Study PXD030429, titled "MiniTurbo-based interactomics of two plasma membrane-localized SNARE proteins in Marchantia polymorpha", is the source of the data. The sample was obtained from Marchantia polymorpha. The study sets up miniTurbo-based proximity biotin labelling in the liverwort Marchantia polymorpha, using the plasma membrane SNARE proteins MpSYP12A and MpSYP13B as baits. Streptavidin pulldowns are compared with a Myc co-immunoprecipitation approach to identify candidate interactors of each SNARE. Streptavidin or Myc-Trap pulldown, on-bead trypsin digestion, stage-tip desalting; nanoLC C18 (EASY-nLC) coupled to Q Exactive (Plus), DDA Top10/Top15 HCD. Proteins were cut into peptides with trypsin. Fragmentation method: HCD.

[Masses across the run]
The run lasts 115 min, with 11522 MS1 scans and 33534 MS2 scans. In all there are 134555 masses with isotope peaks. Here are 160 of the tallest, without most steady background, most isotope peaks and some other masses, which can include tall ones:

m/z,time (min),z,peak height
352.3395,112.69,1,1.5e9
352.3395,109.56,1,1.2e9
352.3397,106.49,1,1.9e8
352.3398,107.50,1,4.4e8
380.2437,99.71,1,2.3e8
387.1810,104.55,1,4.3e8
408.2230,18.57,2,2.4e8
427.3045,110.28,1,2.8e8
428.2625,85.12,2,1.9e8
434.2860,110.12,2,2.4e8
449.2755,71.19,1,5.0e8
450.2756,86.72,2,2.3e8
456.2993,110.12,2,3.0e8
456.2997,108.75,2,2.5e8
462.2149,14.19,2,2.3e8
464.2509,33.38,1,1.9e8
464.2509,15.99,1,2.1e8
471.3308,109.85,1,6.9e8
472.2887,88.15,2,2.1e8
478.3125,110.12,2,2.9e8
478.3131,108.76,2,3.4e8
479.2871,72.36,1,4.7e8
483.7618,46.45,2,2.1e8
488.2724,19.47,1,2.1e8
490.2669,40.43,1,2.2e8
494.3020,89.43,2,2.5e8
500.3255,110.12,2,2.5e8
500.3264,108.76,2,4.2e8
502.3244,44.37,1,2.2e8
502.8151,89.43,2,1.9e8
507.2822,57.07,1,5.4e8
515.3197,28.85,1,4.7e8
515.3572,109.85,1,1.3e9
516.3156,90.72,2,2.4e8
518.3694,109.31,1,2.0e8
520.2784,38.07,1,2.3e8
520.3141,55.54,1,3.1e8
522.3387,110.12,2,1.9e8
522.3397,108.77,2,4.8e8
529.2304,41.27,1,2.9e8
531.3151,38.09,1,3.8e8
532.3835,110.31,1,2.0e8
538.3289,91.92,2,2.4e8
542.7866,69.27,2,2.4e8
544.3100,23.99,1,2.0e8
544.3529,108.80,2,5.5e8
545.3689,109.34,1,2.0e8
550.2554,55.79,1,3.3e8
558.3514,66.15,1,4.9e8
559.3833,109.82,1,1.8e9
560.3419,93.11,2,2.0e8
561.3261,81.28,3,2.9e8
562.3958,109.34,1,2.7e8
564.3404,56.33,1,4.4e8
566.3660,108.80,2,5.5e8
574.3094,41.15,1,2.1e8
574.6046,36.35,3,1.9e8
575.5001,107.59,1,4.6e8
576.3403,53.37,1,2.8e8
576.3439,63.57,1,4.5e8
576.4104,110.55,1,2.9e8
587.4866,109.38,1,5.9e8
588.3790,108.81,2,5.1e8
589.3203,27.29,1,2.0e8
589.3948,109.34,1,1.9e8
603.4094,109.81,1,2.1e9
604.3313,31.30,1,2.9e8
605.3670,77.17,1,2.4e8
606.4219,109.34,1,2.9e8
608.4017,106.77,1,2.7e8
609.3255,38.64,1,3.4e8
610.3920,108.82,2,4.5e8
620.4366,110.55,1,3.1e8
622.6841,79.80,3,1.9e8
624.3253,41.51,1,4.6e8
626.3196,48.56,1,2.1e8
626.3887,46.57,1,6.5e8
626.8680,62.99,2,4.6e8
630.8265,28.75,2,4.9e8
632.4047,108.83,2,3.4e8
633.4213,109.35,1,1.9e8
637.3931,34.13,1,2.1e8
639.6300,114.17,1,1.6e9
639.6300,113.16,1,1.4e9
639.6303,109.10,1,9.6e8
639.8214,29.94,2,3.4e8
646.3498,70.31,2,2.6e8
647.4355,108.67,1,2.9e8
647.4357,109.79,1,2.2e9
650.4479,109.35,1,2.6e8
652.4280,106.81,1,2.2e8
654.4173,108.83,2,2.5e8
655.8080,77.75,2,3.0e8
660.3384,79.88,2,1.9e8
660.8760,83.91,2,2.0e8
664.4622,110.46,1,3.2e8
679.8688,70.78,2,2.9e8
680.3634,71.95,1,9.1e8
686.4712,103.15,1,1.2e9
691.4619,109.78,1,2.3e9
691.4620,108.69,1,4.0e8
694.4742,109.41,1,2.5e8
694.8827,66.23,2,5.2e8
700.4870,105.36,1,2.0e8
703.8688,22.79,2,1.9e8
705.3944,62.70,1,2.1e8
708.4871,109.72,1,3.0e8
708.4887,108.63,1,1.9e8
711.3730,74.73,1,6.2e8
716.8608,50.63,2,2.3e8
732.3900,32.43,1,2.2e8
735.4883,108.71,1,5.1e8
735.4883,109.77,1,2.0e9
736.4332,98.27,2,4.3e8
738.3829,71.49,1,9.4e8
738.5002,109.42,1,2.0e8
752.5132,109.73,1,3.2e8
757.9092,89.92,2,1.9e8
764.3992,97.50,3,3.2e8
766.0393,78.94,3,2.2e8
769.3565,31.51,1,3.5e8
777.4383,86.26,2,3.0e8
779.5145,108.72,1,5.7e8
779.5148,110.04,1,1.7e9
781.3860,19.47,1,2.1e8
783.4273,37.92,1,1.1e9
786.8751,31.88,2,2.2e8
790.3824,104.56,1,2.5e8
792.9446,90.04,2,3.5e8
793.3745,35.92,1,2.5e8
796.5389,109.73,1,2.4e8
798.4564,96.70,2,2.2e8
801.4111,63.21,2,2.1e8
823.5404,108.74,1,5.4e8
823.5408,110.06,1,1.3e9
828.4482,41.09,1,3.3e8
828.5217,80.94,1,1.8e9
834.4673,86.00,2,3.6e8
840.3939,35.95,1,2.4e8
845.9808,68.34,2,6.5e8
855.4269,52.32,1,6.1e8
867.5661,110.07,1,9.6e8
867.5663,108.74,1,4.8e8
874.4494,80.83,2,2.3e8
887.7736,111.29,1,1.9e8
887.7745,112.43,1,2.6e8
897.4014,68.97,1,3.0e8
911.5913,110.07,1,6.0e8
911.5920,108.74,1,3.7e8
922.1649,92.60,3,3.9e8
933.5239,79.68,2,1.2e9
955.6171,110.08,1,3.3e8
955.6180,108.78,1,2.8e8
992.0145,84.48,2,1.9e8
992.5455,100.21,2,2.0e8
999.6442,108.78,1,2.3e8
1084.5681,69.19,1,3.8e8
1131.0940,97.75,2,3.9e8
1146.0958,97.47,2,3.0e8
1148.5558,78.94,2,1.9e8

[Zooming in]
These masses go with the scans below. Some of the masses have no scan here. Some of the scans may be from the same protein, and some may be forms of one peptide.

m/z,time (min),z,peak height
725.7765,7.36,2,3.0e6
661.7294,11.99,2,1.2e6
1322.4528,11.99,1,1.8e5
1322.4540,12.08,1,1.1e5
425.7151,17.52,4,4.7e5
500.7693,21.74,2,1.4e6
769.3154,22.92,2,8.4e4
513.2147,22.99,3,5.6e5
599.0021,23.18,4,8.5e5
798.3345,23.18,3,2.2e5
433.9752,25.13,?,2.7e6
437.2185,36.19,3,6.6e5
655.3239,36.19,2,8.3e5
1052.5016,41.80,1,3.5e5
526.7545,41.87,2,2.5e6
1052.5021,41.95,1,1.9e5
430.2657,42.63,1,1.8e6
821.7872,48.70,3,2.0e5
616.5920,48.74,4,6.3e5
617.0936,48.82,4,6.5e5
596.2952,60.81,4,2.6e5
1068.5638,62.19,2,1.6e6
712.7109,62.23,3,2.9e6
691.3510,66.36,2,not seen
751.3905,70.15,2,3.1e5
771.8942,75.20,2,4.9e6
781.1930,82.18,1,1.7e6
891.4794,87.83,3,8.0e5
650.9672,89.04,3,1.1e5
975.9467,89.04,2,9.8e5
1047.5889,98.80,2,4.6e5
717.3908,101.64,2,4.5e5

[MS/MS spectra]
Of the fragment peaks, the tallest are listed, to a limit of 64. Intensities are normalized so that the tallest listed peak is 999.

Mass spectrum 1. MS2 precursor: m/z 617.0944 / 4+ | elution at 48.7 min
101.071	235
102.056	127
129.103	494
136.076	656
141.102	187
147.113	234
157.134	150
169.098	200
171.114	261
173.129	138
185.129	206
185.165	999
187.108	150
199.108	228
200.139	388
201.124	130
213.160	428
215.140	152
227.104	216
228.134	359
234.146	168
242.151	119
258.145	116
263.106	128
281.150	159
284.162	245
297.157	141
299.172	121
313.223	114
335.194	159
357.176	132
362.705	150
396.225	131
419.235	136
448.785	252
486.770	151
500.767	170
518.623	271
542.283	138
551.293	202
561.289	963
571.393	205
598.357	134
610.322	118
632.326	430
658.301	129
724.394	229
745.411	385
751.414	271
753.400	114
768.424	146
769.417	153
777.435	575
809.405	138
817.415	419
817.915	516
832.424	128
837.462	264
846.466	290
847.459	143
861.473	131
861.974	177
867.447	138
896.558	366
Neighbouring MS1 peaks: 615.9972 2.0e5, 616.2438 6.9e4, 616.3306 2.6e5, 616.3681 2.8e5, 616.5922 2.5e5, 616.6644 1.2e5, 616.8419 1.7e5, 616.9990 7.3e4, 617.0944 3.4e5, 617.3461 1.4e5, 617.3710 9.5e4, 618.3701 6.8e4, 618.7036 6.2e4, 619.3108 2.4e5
Ion assignments: 147.113 y1, 571.393 y5, 896.558 y8, 448.785 y8++, 777.435 y15++, 518.623 y15+++, 861.473 y17++, 185.129 b2, 129.103 y1-H2O, 200.139 y2-H2O, 201.124 y2-NH3, 768.424 y15-H2O++, 724.394 b8-H2O, 157.134 a2, 101.071 imm. Q, 102.056 imm. E, 861.974 y17++ 13C
ID: LAQGISATPAPTSETAAPEVPKKAK via the M+2 peak, probability 90%
Source protein: Ribosomal protein L19 (AXG93_1062s1260, A0A176W4P0)

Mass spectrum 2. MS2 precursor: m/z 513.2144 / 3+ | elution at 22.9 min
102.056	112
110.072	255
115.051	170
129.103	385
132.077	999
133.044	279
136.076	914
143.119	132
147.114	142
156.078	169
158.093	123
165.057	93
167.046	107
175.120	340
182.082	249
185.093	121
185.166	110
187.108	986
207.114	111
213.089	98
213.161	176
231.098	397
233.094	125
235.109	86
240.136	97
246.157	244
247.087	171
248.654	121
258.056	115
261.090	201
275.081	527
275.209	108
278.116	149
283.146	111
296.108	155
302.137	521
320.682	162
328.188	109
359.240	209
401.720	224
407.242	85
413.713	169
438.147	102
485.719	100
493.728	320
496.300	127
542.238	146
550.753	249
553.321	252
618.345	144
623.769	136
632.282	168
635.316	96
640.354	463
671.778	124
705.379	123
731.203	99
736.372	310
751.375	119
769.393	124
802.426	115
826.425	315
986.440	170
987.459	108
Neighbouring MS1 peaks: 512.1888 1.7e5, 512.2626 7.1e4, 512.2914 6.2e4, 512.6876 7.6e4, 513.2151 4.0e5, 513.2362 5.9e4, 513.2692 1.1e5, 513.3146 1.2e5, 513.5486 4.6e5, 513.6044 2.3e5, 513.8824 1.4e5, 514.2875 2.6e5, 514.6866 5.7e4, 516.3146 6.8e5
Ion assignments: 175.120 y1, 246.157 y2, 359.240 y3, 496.300 y4, 248.654 y4++, 553.321 y5, 640.354 y6, 320.682 y6++, 769.393 y7, 826.425 y8, 413.713 y8++, 986.440 y9, 493.728 y9++, 550.753 y10++, 632.282 y11++, 275.081 b2, 438.147 b3, 158.093 y1-NH3, 542.238 y10-NH3++, 623.769 y11-NH3++, 258.056 b2-NH3, 247.087 a2, 278.116 internal YN, 102.056 imm. E, 110.072 imm. H, 133.044 imm. C(cam), 136.076 imm. Y
ID: NC[+57.0215]YNC[+57.0215]GESGHLAR, probability 99%
Source protein: Uncharacterized protein (Mp_1g04040, A0AAF6ALA9)

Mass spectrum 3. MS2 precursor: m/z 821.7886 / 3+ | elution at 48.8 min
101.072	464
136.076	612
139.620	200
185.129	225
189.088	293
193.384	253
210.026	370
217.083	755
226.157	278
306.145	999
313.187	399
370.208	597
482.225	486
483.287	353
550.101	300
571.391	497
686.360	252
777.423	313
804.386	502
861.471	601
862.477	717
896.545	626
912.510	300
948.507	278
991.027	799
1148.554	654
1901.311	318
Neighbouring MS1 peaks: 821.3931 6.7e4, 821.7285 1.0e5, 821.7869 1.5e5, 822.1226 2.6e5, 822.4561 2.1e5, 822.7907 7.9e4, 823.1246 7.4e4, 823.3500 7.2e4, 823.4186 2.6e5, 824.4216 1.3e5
Ion assignments: 571.391 y5, 896.545 y8, 777.423 y15++, 861.471 y17++, 991.027 y20++, 185.129 b2, 313.187 b3, 370.208 b4, 483.287 b5, 101.072 imm. Q
ID: LAQGISATPAPTSETAAPEVPKKAK, probability 90%
Source protein: Ribosomal protein L19 (AXG93_1062s1260, A0A176W4P0)

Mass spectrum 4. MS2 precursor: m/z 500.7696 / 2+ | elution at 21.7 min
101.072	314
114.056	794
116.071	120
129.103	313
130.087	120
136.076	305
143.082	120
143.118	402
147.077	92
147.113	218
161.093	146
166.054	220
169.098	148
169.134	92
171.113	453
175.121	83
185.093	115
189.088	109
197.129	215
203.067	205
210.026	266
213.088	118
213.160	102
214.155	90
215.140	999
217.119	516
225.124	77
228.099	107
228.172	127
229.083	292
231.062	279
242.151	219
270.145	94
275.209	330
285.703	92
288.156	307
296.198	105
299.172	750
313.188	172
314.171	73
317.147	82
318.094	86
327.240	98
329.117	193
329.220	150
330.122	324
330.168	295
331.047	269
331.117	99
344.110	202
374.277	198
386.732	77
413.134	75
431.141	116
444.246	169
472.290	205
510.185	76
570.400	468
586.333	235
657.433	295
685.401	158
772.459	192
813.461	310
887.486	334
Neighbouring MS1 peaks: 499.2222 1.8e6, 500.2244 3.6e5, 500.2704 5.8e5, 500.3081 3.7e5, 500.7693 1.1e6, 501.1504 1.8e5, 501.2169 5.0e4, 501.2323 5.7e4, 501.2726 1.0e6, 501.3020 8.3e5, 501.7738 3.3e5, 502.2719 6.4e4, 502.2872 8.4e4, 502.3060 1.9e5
Ion assignments: 147.113 y1, 275.209 y2, 374.277 y3, 570.400 y5, 285.703 y5++, 657.433 y6, 329.220 y6++, 772.459 y7, 386.732 y7++, 887.486 y8, 444.246 y8++, 114.056 b1, 229.083 b2, 344.110 b3, 431.141 b4, 129.103 y1-H2O, 130.087 y1-NH3, 413.134 b4-H2O, 510.185 b5-H2O, 296.198 internal PVV, 318.094 internal DDS, 327.240 internal VVK
ID: [+42.0106]-ADDSPVVKK, probability 99%
Source protein: Uncharacterized protein (Mp_1g04040, A0AAF6ALA9)

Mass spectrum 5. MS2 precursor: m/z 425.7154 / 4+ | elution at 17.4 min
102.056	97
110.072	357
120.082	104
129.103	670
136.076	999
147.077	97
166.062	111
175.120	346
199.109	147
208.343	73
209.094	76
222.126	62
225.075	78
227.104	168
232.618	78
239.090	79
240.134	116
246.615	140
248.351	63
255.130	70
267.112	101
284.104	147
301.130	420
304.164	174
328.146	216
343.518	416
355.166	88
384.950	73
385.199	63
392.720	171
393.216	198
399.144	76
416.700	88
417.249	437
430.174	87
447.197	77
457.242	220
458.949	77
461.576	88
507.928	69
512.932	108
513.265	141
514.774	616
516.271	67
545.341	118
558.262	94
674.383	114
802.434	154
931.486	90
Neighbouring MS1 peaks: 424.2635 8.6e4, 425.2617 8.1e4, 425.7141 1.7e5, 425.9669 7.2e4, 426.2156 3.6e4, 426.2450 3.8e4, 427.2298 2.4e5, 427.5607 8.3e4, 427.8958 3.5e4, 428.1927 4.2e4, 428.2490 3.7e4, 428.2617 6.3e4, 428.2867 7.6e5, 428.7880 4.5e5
Ion assignments: 175.120 y1, 304.164 y2, 417.249 y3, 545.341 y4, 674.383 y5, 802.434 y6, 931.486 y7, 514.774 y8++, 343.518 y8+++, 512.932 y12+++, 384.950 y12++++, 301.130 b2, 430.174 b3, 558.262 b4, 392.720 y6-H2O++, 393.216 y6-NH3++, 457.242 y7-H2O++, 328.146 b5-NH3++, 199.109 internal PE-CO, 209.094 internal PE-H2O, 227.104 internal PE, 102.056 imm. E, 110.072 imm. H, 136.076 imm. Y, 385.199 y12++++ 13C, 513.265 y12+++ 13C
ID: YHEKNPEQEKLER, probability 99%
Source protein: Eukaryotic translation initiation factor 3 subunit C (AXG93_1247s1120, A0A176WN22)

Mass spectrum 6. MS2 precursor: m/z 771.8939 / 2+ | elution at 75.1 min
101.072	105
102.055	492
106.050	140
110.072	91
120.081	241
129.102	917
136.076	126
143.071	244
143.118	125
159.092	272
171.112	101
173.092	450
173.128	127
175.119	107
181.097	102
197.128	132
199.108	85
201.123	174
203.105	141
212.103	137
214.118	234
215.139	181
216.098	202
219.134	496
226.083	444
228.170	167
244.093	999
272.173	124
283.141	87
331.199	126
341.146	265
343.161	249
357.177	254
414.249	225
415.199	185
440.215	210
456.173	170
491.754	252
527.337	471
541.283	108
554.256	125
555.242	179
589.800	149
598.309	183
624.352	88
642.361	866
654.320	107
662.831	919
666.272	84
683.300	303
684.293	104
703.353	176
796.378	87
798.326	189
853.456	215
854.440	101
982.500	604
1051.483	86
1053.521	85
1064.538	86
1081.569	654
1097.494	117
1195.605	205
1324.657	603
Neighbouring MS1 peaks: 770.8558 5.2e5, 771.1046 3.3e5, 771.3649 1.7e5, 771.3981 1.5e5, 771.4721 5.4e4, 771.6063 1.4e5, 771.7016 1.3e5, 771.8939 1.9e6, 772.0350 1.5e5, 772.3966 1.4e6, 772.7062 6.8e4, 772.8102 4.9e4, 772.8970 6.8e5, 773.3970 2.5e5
Ion assignments: 106.050 y1, 219.134 y2, 228.170 b2, 414.249 b3, 527.337 b4, 642.361 b5, 853.456 b7, 982.500 b8, 491.754 b8++, 1081.569 b9, 541.283 b9++, 1195.605 b10, 598.309 b10++, 1324.657 b11, 662.831 b11++, 201.123 y2-H2O, 624.352 b5-H2O, 1064.538 b9-NH3, 589.800 b10-NH3++, 654.320 b11-NH3++, 212.103 internal PN, 214.118 internal VN, 216.098 internal NE-CO, 226.083 internal NE-H2O, 244.093 internal NE, 341.146 internal PNE, 343.161 internal NEV, 357.177 internal NEI, 415.199 internal WLD, 440.215 internal LDPN, 456.173 internal DPNE, 554.256 internal PNEVN, 683.300 internal PNEVNE, 102.055 imm. E, 159.092 imm. W
ID: KVWLDPNEVNEIS, probability 99%
Source protein: Ribosomal protein L19 (AXG93_1062s1260, A0A176W4P0)

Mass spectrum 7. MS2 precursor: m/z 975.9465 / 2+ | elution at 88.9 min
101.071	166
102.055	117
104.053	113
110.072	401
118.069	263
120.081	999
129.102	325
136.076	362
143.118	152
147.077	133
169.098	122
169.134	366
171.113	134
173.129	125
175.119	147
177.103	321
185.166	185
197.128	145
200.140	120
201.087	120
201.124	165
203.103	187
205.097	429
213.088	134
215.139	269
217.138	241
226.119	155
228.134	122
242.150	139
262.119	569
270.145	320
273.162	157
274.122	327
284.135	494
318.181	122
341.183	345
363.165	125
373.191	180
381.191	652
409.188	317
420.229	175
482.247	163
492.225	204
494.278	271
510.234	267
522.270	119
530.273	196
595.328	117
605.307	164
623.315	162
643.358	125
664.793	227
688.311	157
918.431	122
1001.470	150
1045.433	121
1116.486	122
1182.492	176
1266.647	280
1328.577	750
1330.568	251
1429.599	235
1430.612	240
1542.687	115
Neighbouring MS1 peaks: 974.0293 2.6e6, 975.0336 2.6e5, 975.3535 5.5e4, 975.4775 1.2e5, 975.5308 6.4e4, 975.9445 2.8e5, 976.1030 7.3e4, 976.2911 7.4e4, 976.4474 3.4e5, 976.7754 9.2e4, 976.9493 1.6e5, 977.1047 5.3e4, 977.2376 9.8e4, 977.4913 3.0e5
Ion assignments: 147.077 y1, 284.135 y2, 530.273 y4, 643.358 y5, 1001.470 y9, 1328.577 y12, 664.793 y12++, 205.097 b2, 262.119 b3, 409.188 b4, 522.270 b5, 623.315 b6, 605.307 b6-H2O, 177.103 a2, 381.191 a4, 494.278 a5, 595.328 a6, 197.128 internal IT-H2O, 213.088 internal PD, 215.139 internal IT, 318.181 internal GFI, 101.071 imm. Q, 102.055 imm. E, 110.072 imm. H, 120.081 imm. F
ID: GFGFITPDDGGEDLFVHQ, probability 99%
Source protein: Uncharacterized protein (Mp_1g04040, A0AAF6ALA9)

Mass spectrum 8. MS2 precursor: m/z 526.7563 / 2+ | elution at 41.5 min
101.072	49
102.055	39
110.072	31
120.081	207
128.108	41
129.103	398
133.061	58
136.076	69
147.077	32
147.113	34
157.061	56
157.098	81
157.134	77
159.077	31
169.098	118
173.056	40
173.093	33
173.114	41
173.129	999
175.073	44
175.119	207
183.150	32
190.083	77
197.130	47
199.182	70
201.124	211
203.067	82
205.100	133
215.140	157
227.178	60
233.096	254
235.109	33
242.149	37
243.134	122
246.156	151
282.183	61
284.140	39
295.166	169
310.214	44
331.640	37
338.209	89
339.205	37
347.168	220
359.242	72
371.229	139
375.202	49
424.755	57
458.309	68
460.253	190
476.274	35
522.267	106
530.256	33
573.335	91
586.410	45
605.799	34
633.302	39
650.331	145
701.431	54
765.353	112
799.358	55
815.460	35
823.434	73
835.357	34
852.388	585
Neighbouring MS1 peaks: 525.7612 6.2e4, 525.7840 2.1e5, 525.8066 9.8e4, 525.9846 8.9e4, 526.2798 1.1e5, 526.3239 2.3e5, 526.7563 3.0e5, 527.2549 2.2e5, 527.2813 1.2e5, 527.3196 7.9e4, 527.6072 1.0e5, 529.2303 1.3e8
Ion assignments: 175.119 y1, 246.156 y2, 375.202 y3, 522.267 y4, 650.331 y5, 765.353 y6, 852.388 y7, 201.124 b2, 633.302 y5-NH3, 835.357 y7-NH3, 173.129 a2, 175.073 internal SD-CO, 203.067 internal SD, 101.072 imm. Q, 102.055 imm. E, 120.081 imm. F
ID: SLSDQFEAR, probability 99%
Source protein: Ribosomal protein L19 (AXG93_1062s1260, A0A176W4P0)

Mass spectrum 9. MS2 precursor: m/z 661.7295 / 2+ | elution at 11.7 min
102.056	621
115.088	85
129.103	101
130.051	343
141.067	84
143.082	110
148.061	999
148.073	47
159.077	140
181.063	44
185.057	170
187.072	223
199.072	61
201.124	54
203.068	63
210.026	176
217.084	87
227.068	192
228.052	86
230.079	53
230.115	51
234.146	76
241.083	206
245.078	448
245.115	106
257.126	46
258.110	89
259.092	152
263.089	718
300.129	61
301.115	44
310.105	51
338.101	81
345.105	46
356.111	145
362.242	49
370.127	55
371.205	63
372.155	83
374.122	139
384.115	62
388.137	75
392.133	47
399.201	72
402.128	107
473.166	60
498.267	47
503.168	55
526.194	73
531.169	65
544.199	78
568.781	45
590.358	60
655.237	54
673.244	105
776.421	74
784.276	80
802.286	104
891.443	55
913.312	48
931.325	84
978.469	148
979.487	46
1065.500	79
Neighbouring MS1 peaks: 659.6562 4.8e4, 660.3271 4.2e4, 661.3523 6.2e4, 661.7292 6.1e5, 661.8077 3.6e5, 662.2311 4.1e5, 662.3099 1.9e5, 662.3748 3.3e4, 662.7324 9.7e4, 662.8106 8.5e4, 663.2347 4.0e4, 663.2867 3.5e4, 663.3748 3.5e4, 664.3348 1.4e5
Ion assignments: 148.061 y1, 263.089 y2, 392.133 y3, 143.082 b2, 257.126 b4, 372.155 b5, 544.199 b7, 673.244 b8, 802.286 b9, 931.325 b10, 130.051 y1-H2O, 245.078 y2-H2O, 374.122 y3-H2O, 503.168 y4-H2O, 526.194 b7-H2O, 655.237 b8-H2O, 784.276 b9-H2O, 913.312 b10-H2O, 115.088 a2, 230.079 internal GGD, 241.083 internal EE-H2O, 259.092 internal EE, 301.115 internal AGGD, 345.105 internal GDGD, 370.127 internal EEE-H2O, 388.137 internal EEE, 102.056 imm. E
ID: AAGGDGDEEEEDE, probability 98%
Source protein: Uncharacterized protein (AXG93_1154s1090, A0A176WT10)

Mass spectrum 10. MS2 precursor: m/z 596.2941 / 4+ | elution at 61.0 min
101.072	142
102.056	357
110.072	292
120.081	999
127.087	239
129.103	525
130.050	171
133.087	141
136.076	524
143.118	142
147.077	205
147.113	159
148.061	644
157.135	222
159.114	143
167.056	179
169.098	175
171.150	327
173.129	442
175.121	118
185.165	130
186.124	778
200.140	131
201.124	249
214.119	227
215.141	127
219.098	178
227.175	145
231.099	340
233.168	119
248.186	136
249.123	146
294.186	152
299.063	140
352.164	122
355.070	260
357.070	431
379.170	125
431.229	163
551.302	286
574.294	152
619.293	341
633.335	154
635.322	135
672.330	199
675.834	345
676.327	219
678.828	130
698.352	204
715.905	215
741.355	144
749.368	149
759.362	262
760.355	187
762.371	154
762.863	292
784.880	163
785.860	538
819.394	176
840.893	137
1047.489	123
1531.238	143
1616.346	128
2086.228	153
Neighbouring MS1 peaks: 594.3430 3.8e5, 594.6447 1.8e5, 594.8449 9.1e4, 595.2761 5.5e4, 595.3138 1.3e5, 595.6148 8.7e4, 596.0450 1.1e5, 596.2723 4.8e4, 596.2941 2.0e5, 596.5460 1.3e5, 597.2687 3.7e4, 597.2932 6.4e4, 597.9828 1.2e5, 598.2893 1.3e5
Ion assignments: 147.113 y1, 633.335 y5, 762.371 y6, 819.394 y7, 1047.489 y9, 201.124 b2, 672.330 b6, 759.362 b7, 129.103 y1-H2O, 741.355 b7-H2O, 173.129 a2, 102.056 imm. E, 120.081 imm. F
ID: SLREGESVEFTVEVGEDNRTK via the M+1 peak, probability 90%
Source protein: Uncharacterized protein (Mp_1g04040, A0AAF6ALA9)

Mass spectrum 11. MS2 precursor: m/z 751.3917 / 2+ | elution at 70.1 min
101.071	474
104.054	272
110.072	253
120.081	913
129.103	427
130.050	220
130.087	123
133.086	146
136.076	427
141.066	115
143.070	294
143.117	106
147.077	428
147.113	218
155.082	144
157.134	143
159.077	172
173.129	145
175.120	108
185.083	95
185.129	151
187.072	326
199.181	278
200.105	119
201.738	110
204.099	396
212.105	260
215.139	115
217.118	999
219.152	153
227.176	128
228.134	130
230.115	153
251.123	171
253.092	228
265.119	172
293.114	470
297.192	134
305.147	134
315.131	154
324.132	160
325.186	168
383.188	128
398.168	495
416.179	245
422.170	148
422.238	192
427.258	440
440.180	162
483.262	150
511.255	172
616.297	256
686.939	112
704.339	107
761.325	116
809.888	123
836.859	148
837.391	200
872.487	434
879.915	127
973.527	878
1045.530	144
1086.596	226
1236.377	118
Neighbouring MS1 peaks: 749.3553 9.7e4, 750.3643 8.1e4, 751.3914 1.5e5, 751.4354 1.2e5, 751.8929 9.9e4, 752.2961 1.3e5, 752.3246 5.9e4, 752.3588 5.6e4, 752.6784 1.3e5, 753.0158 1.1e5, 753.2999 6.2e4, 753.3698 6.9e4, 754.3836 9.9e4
Ion assignments: 147.113 y1, 973.527 y9, 187.072 b2, 315.131 b3, 416.179 b4, 129.103 y1-H2O, 130.087 y1-NH3, 398.168 b4-H2O, 511.255 b5-H2O, 159.077 a2, 101.071 imm. Q
ID: DAQTITPEALESVK, probability 90%
Source protein: RRM domain-containing protein (AXG93_855s1020, A0A176VXT8)

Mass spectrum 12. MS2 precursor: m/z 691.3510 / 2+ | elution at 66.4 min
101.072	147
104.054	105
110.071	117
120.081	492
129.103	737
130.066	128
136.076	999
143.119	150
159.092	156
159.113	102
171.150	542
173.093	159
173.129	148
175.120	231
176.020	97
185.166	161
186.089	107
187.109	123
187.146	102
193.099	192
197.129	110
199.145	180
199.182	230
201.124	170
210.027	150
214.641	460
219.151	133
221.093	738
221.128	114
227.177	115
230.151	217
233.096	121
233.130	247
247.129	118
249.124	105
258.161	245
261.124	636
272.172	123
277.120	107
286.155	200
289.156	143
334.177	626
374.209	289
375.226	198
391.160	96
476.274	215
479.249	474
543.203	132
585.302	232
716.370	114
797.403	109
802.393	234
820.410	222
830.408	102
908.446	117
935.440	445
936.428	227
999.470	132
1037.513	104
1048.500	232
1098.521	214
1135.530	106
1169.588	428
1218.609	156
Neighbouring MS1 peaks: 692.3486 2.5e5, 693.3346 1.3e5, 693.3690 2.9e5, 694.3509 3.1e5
Ion assignments: 247.129 y2, 375.226 y3, 476.274 y4, 820.410 y7, 935.440 y8, 1218.609 y11, 221.093 b2, 334.177 b3, 802.393 y7-H2O, 193.099 a2, 101.072 imm. Q, 136.076 imm. Y
ID: YGLLDESQTKLD, probability 90%
Source protein: Uncharacterized protein (AXG93_1154s1090, A0A176WT10)

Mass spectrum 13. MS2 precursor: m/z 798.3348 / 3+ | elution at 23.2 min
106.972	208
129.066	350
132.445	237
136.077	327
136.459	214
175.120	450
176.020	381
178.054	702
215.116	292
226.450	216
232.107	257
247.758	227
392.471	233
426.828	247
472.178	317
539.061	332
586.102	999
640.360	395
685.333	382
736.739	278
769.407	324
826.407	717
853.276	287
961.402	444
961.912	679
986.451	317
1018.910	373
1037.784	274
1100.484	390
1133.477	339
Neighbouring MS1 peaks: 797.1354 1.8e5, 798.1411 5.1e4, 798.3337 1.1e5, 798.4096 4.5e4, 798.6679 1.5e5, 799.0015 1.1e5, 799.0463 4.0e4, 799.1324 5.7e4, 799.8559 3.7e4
Compared with scan 2, this peptide measures about 855.36 Da heavier. Shared peaks include scan 2's y1, y6, y7, y8 and y9.
Ion assignments: 175.120 y1, 640.360 y6, 769.407 y7, 826.407 y8, 986.451 y9, 1100.484 y10, 961.402 y17++, 1018.910 y18++, 129.066 b2, 472.178 b7, 136.077 imm. Y, 961.912 y17++ 13C
ID: AGGGGGDGGNRNC[+57.0215]YNC[+57.0215]GESGHLAR, probability 90%
Source protein: Uncharacterized protein (Mp_1g04040, A0AAF6ALA9)

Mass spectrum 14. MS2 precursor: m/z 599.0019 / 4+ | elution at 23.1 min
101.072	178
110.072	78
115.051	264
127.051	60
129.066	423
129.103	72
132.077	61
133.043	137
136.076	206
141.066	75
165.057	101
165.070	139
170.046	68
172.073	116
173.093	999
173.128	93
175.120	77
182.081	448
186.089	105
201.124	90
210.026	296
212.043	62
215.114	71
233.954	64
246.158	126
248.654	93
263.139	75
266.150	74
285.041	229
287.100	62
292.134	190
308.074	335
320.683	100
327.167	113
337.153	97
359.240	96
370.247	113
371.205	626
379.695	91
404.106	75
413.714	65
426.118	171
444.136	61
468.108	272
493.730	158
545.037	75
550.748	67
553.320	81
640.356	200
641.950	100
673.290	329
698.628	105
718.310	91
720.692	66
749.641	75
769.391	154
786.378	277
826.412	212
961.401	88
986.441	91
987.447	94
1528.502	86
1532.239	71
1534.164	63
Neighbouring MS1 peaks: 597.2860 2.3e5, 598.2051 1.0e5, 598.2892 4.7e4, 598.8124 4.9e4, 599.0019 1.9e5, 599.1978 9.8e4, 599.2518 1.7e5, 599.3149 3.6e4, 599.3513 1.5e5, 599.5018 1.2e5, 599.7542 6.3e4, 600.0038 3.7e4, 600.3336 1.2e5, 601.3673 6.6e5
Same neutral mass as scan 13, in a different charge state and at about the same time. Recurring here: scan 13's b2, y1, y6, y7, y8, y9 and y17++.
Ion assignments: 175.120 y1, 246.158 y2, 359.240 y3, 248.654 y4++, 553.320 y5, 640.356 y6, 320.683 y6++, 769.391 y7, 826.412 y8, 413.714 y8++, 986.441 y9, 493.730 y9++, 550.748 y10++, 961.401 y17++, 698.628 y19+++, 129.066 b2, 186.089 b3, 101.072 a2, 172.073 internal GGG, 287.100 internal GGGD, 110.072 imm. H, 133.043 imm. C(cam), 136.076 imm. Y, 987.447 y9 13C
ID: AGGGGGDGGNRNC[+57.0215]YNC[+57.0215]GESGHLAR, probability 99%
Source protein: Uncharacterized protein (Mp_1g04040, A0AAF6ALA9)

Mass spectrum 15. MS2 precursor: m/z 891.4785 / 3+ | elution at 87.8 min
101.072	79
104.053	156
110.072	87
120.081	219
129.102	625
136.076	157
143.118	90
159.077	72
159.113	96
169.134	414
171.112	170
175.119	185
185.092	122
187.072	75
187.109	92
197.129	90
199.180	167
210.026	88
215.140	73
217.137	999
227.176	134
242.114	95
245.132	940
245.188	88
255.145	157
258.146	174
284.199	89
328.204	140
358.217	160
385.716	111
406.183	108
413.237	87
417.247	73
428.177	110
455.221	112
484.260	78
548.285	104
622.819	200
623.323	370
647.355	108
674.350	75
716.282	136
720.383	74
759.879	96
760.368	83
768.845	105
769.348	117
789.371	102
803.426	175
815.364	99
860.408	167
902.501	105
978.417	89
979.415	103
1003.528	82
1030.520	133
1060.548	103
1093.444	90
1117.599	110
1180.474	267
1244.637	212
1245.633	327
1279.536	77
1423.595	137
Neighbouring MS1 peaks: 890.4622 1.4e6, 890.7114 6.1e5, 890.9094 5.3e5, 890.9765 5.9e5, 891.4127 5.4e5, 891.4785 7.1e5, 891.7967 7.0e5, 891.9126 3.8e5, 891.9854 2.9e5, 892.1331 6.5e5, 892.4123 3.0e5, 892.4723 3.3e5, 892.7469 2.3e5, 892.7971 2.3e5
Ion assignments: 175.119 y1, 803.426 y7, 902.501 y8, 1003.528 y9, 1117.599 y10, 1030.520 y20++, 227.176 b2, 284.199 b3, 413.237 b4, 199.180 a2
ID: IIGEISGTPVTDTASLNTVDADLTLR, probability 90%
Source protein: 65-kDa microtubule-associated protein 2 (AXG93_1847s1320, A0A176VFN2)

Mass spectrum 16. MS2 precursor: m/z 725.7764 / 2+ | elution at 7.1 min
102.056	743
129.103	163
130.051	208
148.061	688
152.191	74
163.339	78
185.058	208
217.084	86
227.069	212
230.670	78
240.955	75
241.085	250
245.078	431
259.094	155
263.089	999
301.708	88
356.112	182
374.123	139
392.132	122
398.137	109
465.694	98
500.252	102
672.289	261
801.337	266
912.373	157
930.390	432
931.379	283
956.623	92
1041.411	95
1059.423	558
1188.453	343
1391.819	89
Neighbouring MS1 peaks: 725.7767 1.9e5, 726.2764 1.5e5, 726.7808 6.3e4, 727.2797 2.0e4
Relative to scan 9, the neutral mass is about 128.09 Da heavier. Shared peaks include scan 9's y1, y2 and y3. Shifted by that mass: that scan's b5 to 500.252 (b6 here), b7 to 672.289 (b8 here), b8 to 801.337 (b9 here), b9 to 930.390 (b10 here), b10 to 1059.423 (b11 here).
Ion assignments: 148.061 y1, 263.089 y2, 392.132 y3, 500.252 b6, 672.289 b8, 801.337 b9, 930.390 b10, 465.694 b10++, 1059.423 b11, 1188.453 b12, 130.051 y1-H2O, 245.078 y2-H2O, 374.123 y3-H2O, 912.373 b10-H2O, 1041.411 b11-H2O, 241.085 internal EE-H2O, 259.094 internal EE, 102.056 imm. E
ID: KAAGGDGDEEEEDE, probability 98%
Source protein: Uncharacterized protein (AXG93_1154s1090, A0A176WT10)

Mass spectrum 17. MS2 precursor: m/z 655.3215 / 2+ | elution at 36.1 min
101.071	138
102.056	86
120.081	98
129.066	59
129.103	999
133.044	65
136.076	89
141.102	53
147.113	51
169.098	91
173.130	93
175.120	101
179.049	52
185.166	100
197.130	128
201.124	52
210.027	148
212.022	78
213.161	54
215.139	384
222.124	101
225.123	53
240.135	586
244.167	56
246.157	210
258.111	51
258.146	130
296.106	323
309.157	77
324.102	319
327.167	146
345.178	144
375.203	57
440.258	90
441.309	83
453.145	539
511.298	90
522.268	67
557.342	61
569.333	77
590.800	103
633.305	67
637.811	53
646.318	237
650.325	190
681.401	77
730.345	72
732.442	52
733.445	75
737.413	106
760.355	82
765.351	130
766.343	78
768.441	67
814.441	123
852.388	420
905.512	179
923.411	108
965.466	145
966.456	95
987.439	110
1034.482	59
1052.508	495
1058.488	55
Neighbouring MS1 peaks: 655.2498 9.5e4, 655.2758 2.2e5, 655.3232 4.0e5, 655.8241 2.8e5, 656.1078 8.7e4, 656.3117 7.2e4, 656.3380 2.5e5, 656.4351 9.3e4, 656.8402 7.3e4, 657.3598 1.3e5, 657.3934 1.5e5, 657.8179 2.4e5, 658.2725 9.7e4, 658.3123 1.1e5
Compared with scan 8, the neutral mass is about 257.13 Da heavier. Recurring here: that scan's y1, y2, y3, y4, y5, y6 and y7.
Ion assignments: 175.120 y1, 246.157 y2, 375.203 y3, 522.268 y4, 650.325 y5, 765.351 y6, 852.388 y7, 965.466 y8, 1052.508 y9, 590.800 y10++, 258.146 b2, 345.178 b3, 633.305 y5-NH3, 1034.482 y9-H2O, 240.135 b2-H2O, 327.167 b3-H2O, 440.258 b4-H2O, 102.056 a1, 646.318 p-H2O++, 101.071 imm. Q, 120.081 imm. F
ID: EKSLSDQFEAR, probability 99%
Source protein: Ribosomal protein L19 (AXG93_1062s1260, A0A176W4P0)
Probable second peptide in the scan: RATEGASGAADAPAPAPVEPK, charge 3, m/z 655.00; its peaks: 147.113 y1, 244.167 y2, 569.333 y5, 730.345 b8, 905.512 y9, 1058.488 b12

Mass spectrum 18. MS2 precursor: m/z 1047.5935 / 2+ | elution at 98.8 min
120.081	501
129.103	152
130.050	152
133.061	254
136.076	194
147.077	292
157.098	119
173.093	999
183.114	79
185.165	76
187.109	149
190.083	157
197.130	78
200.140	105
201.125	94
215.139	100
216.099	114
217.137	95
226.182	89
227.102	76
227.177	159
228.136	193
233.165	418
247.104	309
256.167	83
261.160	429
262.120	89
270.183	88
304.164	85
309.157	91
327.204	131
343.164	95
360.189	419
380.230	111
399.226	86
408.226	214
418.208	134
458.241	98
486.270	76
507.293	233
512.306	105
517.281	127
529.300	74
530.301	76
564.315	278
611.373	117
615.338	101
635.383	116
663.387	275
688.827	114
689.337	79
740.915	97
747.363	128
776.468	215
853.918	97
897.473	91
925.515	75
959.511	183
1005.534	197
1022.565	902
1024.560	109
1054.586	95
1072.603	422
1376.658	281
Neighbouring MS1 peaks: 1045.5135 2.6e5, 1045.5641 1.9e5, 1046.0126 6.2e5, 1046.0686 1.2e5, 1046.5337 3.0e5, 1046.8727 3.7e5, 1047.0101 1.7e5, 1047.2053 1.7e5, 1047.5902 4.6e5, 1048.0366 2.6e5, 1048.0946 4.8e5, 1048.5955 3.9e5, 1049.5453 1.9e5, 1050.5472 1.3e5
Ion assignments: nothing assigned
ID: no confident match

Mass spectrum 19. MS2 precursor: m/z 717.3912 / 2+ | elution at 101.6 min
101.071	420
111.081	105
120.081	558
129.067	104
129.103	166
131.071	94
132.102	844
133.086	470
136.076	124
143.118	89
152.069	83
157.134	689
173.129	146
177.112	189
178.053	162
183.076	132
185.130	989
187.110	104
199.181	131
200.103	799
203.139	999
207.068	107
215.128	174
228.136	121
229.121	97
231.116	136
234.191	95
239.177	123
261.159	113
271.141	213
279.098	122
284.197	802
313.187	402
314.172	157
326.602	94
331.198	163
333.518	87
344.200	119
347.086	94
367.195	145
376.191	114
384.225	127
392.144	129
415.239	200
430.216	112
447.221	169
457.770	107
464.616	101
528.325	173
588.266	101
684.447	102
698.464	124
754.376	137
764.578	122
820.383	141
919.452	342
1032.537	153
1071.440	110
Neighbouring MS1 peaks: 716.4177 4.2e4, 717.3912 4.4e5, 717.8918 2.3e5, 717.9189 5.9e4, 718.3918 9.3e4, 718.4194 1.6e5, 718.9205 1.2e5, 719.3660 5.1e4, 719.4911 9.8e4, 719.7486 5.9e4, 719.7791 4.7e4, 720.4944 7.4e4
Ion assignments: 132.102 y1, 203.139 y2, 331.198 y3, 185.130 b2, 284.197 b3, 415.239 b4, 528.325 b5, 919.452 b8, 1032.537 b9, 313.187 y3-H2O, 314.172 y3-NH3, 384.225 y4-H2O, 754.376 b7-H2O, 157.134 a2, 200.103 internal AQ, 231.116 internal VM, 261.159 internal FL, 271.141 internal AQA, 344.200 internal LVM, 392.144 internal EDF, 447.221 internal DFLA, 101.071 imm. Q, 120.081 imm. F
ID: ALVMLEDFLAQAL, probability 99%
Source protein: Eukaryotic translation initiation factor 3 subunit C (AXG93_1247s1120, A0A176WN22)

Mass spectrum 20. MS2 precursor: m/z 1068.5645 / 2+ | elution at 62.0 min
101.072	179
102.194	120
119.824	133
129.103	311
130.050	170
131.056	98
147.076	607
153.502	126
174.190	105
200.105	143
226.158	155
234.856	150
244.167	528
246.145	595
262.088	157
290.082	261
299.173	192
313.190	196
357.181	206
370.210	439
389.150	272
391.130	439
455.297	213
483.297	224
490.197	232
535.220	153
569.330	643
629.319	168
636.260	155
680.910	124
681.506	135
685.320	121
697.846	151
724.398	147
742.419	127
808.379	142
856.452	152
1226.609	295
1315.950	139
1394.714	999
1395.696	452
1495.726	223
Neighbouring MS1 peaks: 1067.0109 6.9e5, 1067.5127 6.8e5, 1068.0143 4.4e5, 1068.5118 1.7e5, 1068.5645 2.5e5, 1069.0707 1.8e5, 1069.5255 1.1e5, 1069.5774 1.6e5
Against scan 3, this peptide measures about 327.23 Da lighter. The peaks in common include scan 3's b3, b4 and b5. Shifted by that mass: scan 3's y5 to 244.167 (y2 here).
Ion assignments: 244.167 y2, 569.330 y5, 1226.609 y12, 1394.714 y14, 313.190 b3, 370.210 b4, 483.297 b5, 742.419 b8, 129.103 y1-H2O, 226.158 y2-H2O, 724.398 b8-H2O, 455.297 a5, 299.173 internal QGI, 357.181 internal SATP, 101.072 imm. Q
ID: LAQGISATPAPTSETAAPEVPK, probability 90%
Source protein: Ribosomal protein L19 (AXG93_1062s1260, A0A176W4P0)

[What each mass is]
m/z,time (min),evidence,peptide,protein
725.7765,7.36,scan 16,KAAGGDGDEEEEDE,Uncharacterized protein (A0A176WT10)
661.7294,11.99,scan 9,AAGGDGDEEEEDE,Uncharacterized protein (A0A176WT10)
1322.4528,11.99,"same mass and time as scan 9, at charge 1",AAGGDGDEEEEDE,Uncharacterized protein (A0A176WT10)
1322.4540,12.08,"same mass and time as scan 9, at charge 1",AAGGDGDEEEEDE,Uncharacterized protein (A0A176WT10)
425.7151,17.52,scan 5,YHEKNPEQEKLER,Eukaryotic translation initiation factor 3 subunit C (A0A176WN22)
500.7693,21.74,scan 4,[+42.0106]-ADDSPVVKK,Uncharacterized protein (A0AAF6ALA9)
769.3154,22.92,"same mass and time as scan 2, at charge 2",NC[+57.0215]YNC[+57.0215]GESGHLAR,Uncharacterized protein (A0AAF6ALA9)
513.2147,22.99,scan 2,NC[+57.0215]YNC[+57.0215]GESGHLAR,Uncharacterized protein (A0AAF6ALA9)
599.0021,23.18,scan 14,AGGGGGDGGNRNC[+57.0215]YNC[+57.0215]GESGHLAR,Uncharacterized protein (A0AAF6ALA9)
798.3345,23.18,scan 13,AGGGGGDGGNRNC[+57.0215]YNC[+57.0215]GESGHLAR,Uncharacterized protein (A0AAF6ALA9)
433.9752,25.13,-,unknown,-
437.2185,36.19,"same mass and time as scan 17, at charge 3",EKSLSDQFEAR,Ribosomal protein L19 (A0A176W4P0)
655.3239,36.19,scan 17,EKSLSDQFEAR,Ribosomal protein L19 (A0A176W4P0)
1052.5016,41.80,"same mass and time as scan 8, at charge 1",SLSDQFEAR,Ribosomal protein L19 (A0A176W4P0)
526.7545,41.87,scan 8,SLSDQFEAR,Ribosomal protein L19 (A0A176W4P0)
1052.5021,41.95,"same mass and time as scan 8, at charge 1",SLSDQFEAR,Ribosomal protein L19 (A0A176W4P0)
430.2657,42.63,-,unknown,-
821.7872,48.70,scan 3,LAQGISATPAPTSETAAPEVPKKAK,Ribosomal protein L19 (A0A176W4P0)
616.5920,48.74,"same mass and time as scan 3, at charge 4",LAQGISATPAPTSETAAPEVPKKAK,Ribosomal protein L19 (A0A176W4P0)
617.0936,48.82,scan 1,LAQGISATPAPTSETAAPEVPKKAK via the M+2 peak,Ribosomal protein L19 (A0A176W4P0)
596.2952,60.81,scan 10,SLREGESVEFTVEVGEDNRTK via the M+1 peak,Uncharacterized protein (A0AAF6ALA9)
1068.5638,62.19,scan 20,LAQGISATPAPTSETAAPEVPK,Ribosomal protein L19 (A0A176W4P0)
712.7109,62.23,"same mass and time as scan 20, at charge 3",LAQGISATPAPTSETAAPEVPK,Ribosomal protein L19 (A0A176W4P0)
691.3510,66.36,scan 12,YGLLDESQTKLD,Uncharacterized protein (A0A176WT10)
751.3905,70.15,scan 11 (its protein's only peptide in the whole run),DAQTITPEALESVK,RRM domain-containing protein (A0A176VXT8) (rests on one peptide)
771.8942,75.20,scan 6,KVWLDPNEVNEIS,Ribosomal protein L19 (A0A176W4P0)
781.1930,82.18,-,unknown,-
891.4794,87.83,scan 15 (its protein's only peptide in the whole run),IIGEISGTPVTDTASLNTVDADLTLR,65-kDa microtubule-associated protein 2 (A0A176VFN2) (rests on one peptide)
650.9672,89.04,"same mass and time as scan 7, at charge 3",GFGFITPDDGGEDLFVHQ,Uncharacterized protein (A0AAF6ALA9)
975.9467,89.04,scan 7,GFGFITPDDGGEDLFVHQ,Uncharacterized protein (A0AAF6ALA9)
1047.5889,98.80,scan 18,unknown,-
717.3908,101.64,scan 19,ALVMLEDFLAQAL,Eukaryotic translation initiation factor 3 subunit C (A0A176WN22)

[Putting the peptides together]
- Scans 1, 3, 6, 8, 17 and 20: 5 peptides of Ribosomal protein L19 (AXG93_1062s1260, A0A176W4P0). These scans cover residues 21-33, 152-162 and 181-205 of its 206 residues.
- Scans 2, 4, 7, 10, 13 and 14: 5 peptides of Uncharacterized protein (Mp_1g04040, A0AAF6ALA9). These scans cover residues 2-10, 22-39, 49-69 and 160-183 of its 191 residues.
- Scans 5 and 19: 2 peptides of Eukaryotic translation initiation factor 3 subunit C (AXG93_1247s1120, A0A176WN22). These scans cover residues 123-135 and 617-629 of its 981 residues.
- Scans 9, 12 and 16: 3 peptides of Uncharacterized protein (AXG93_1154s1090, A0A176WT10). These scans cover residues 85-96 and 185-198 of its 198 residues.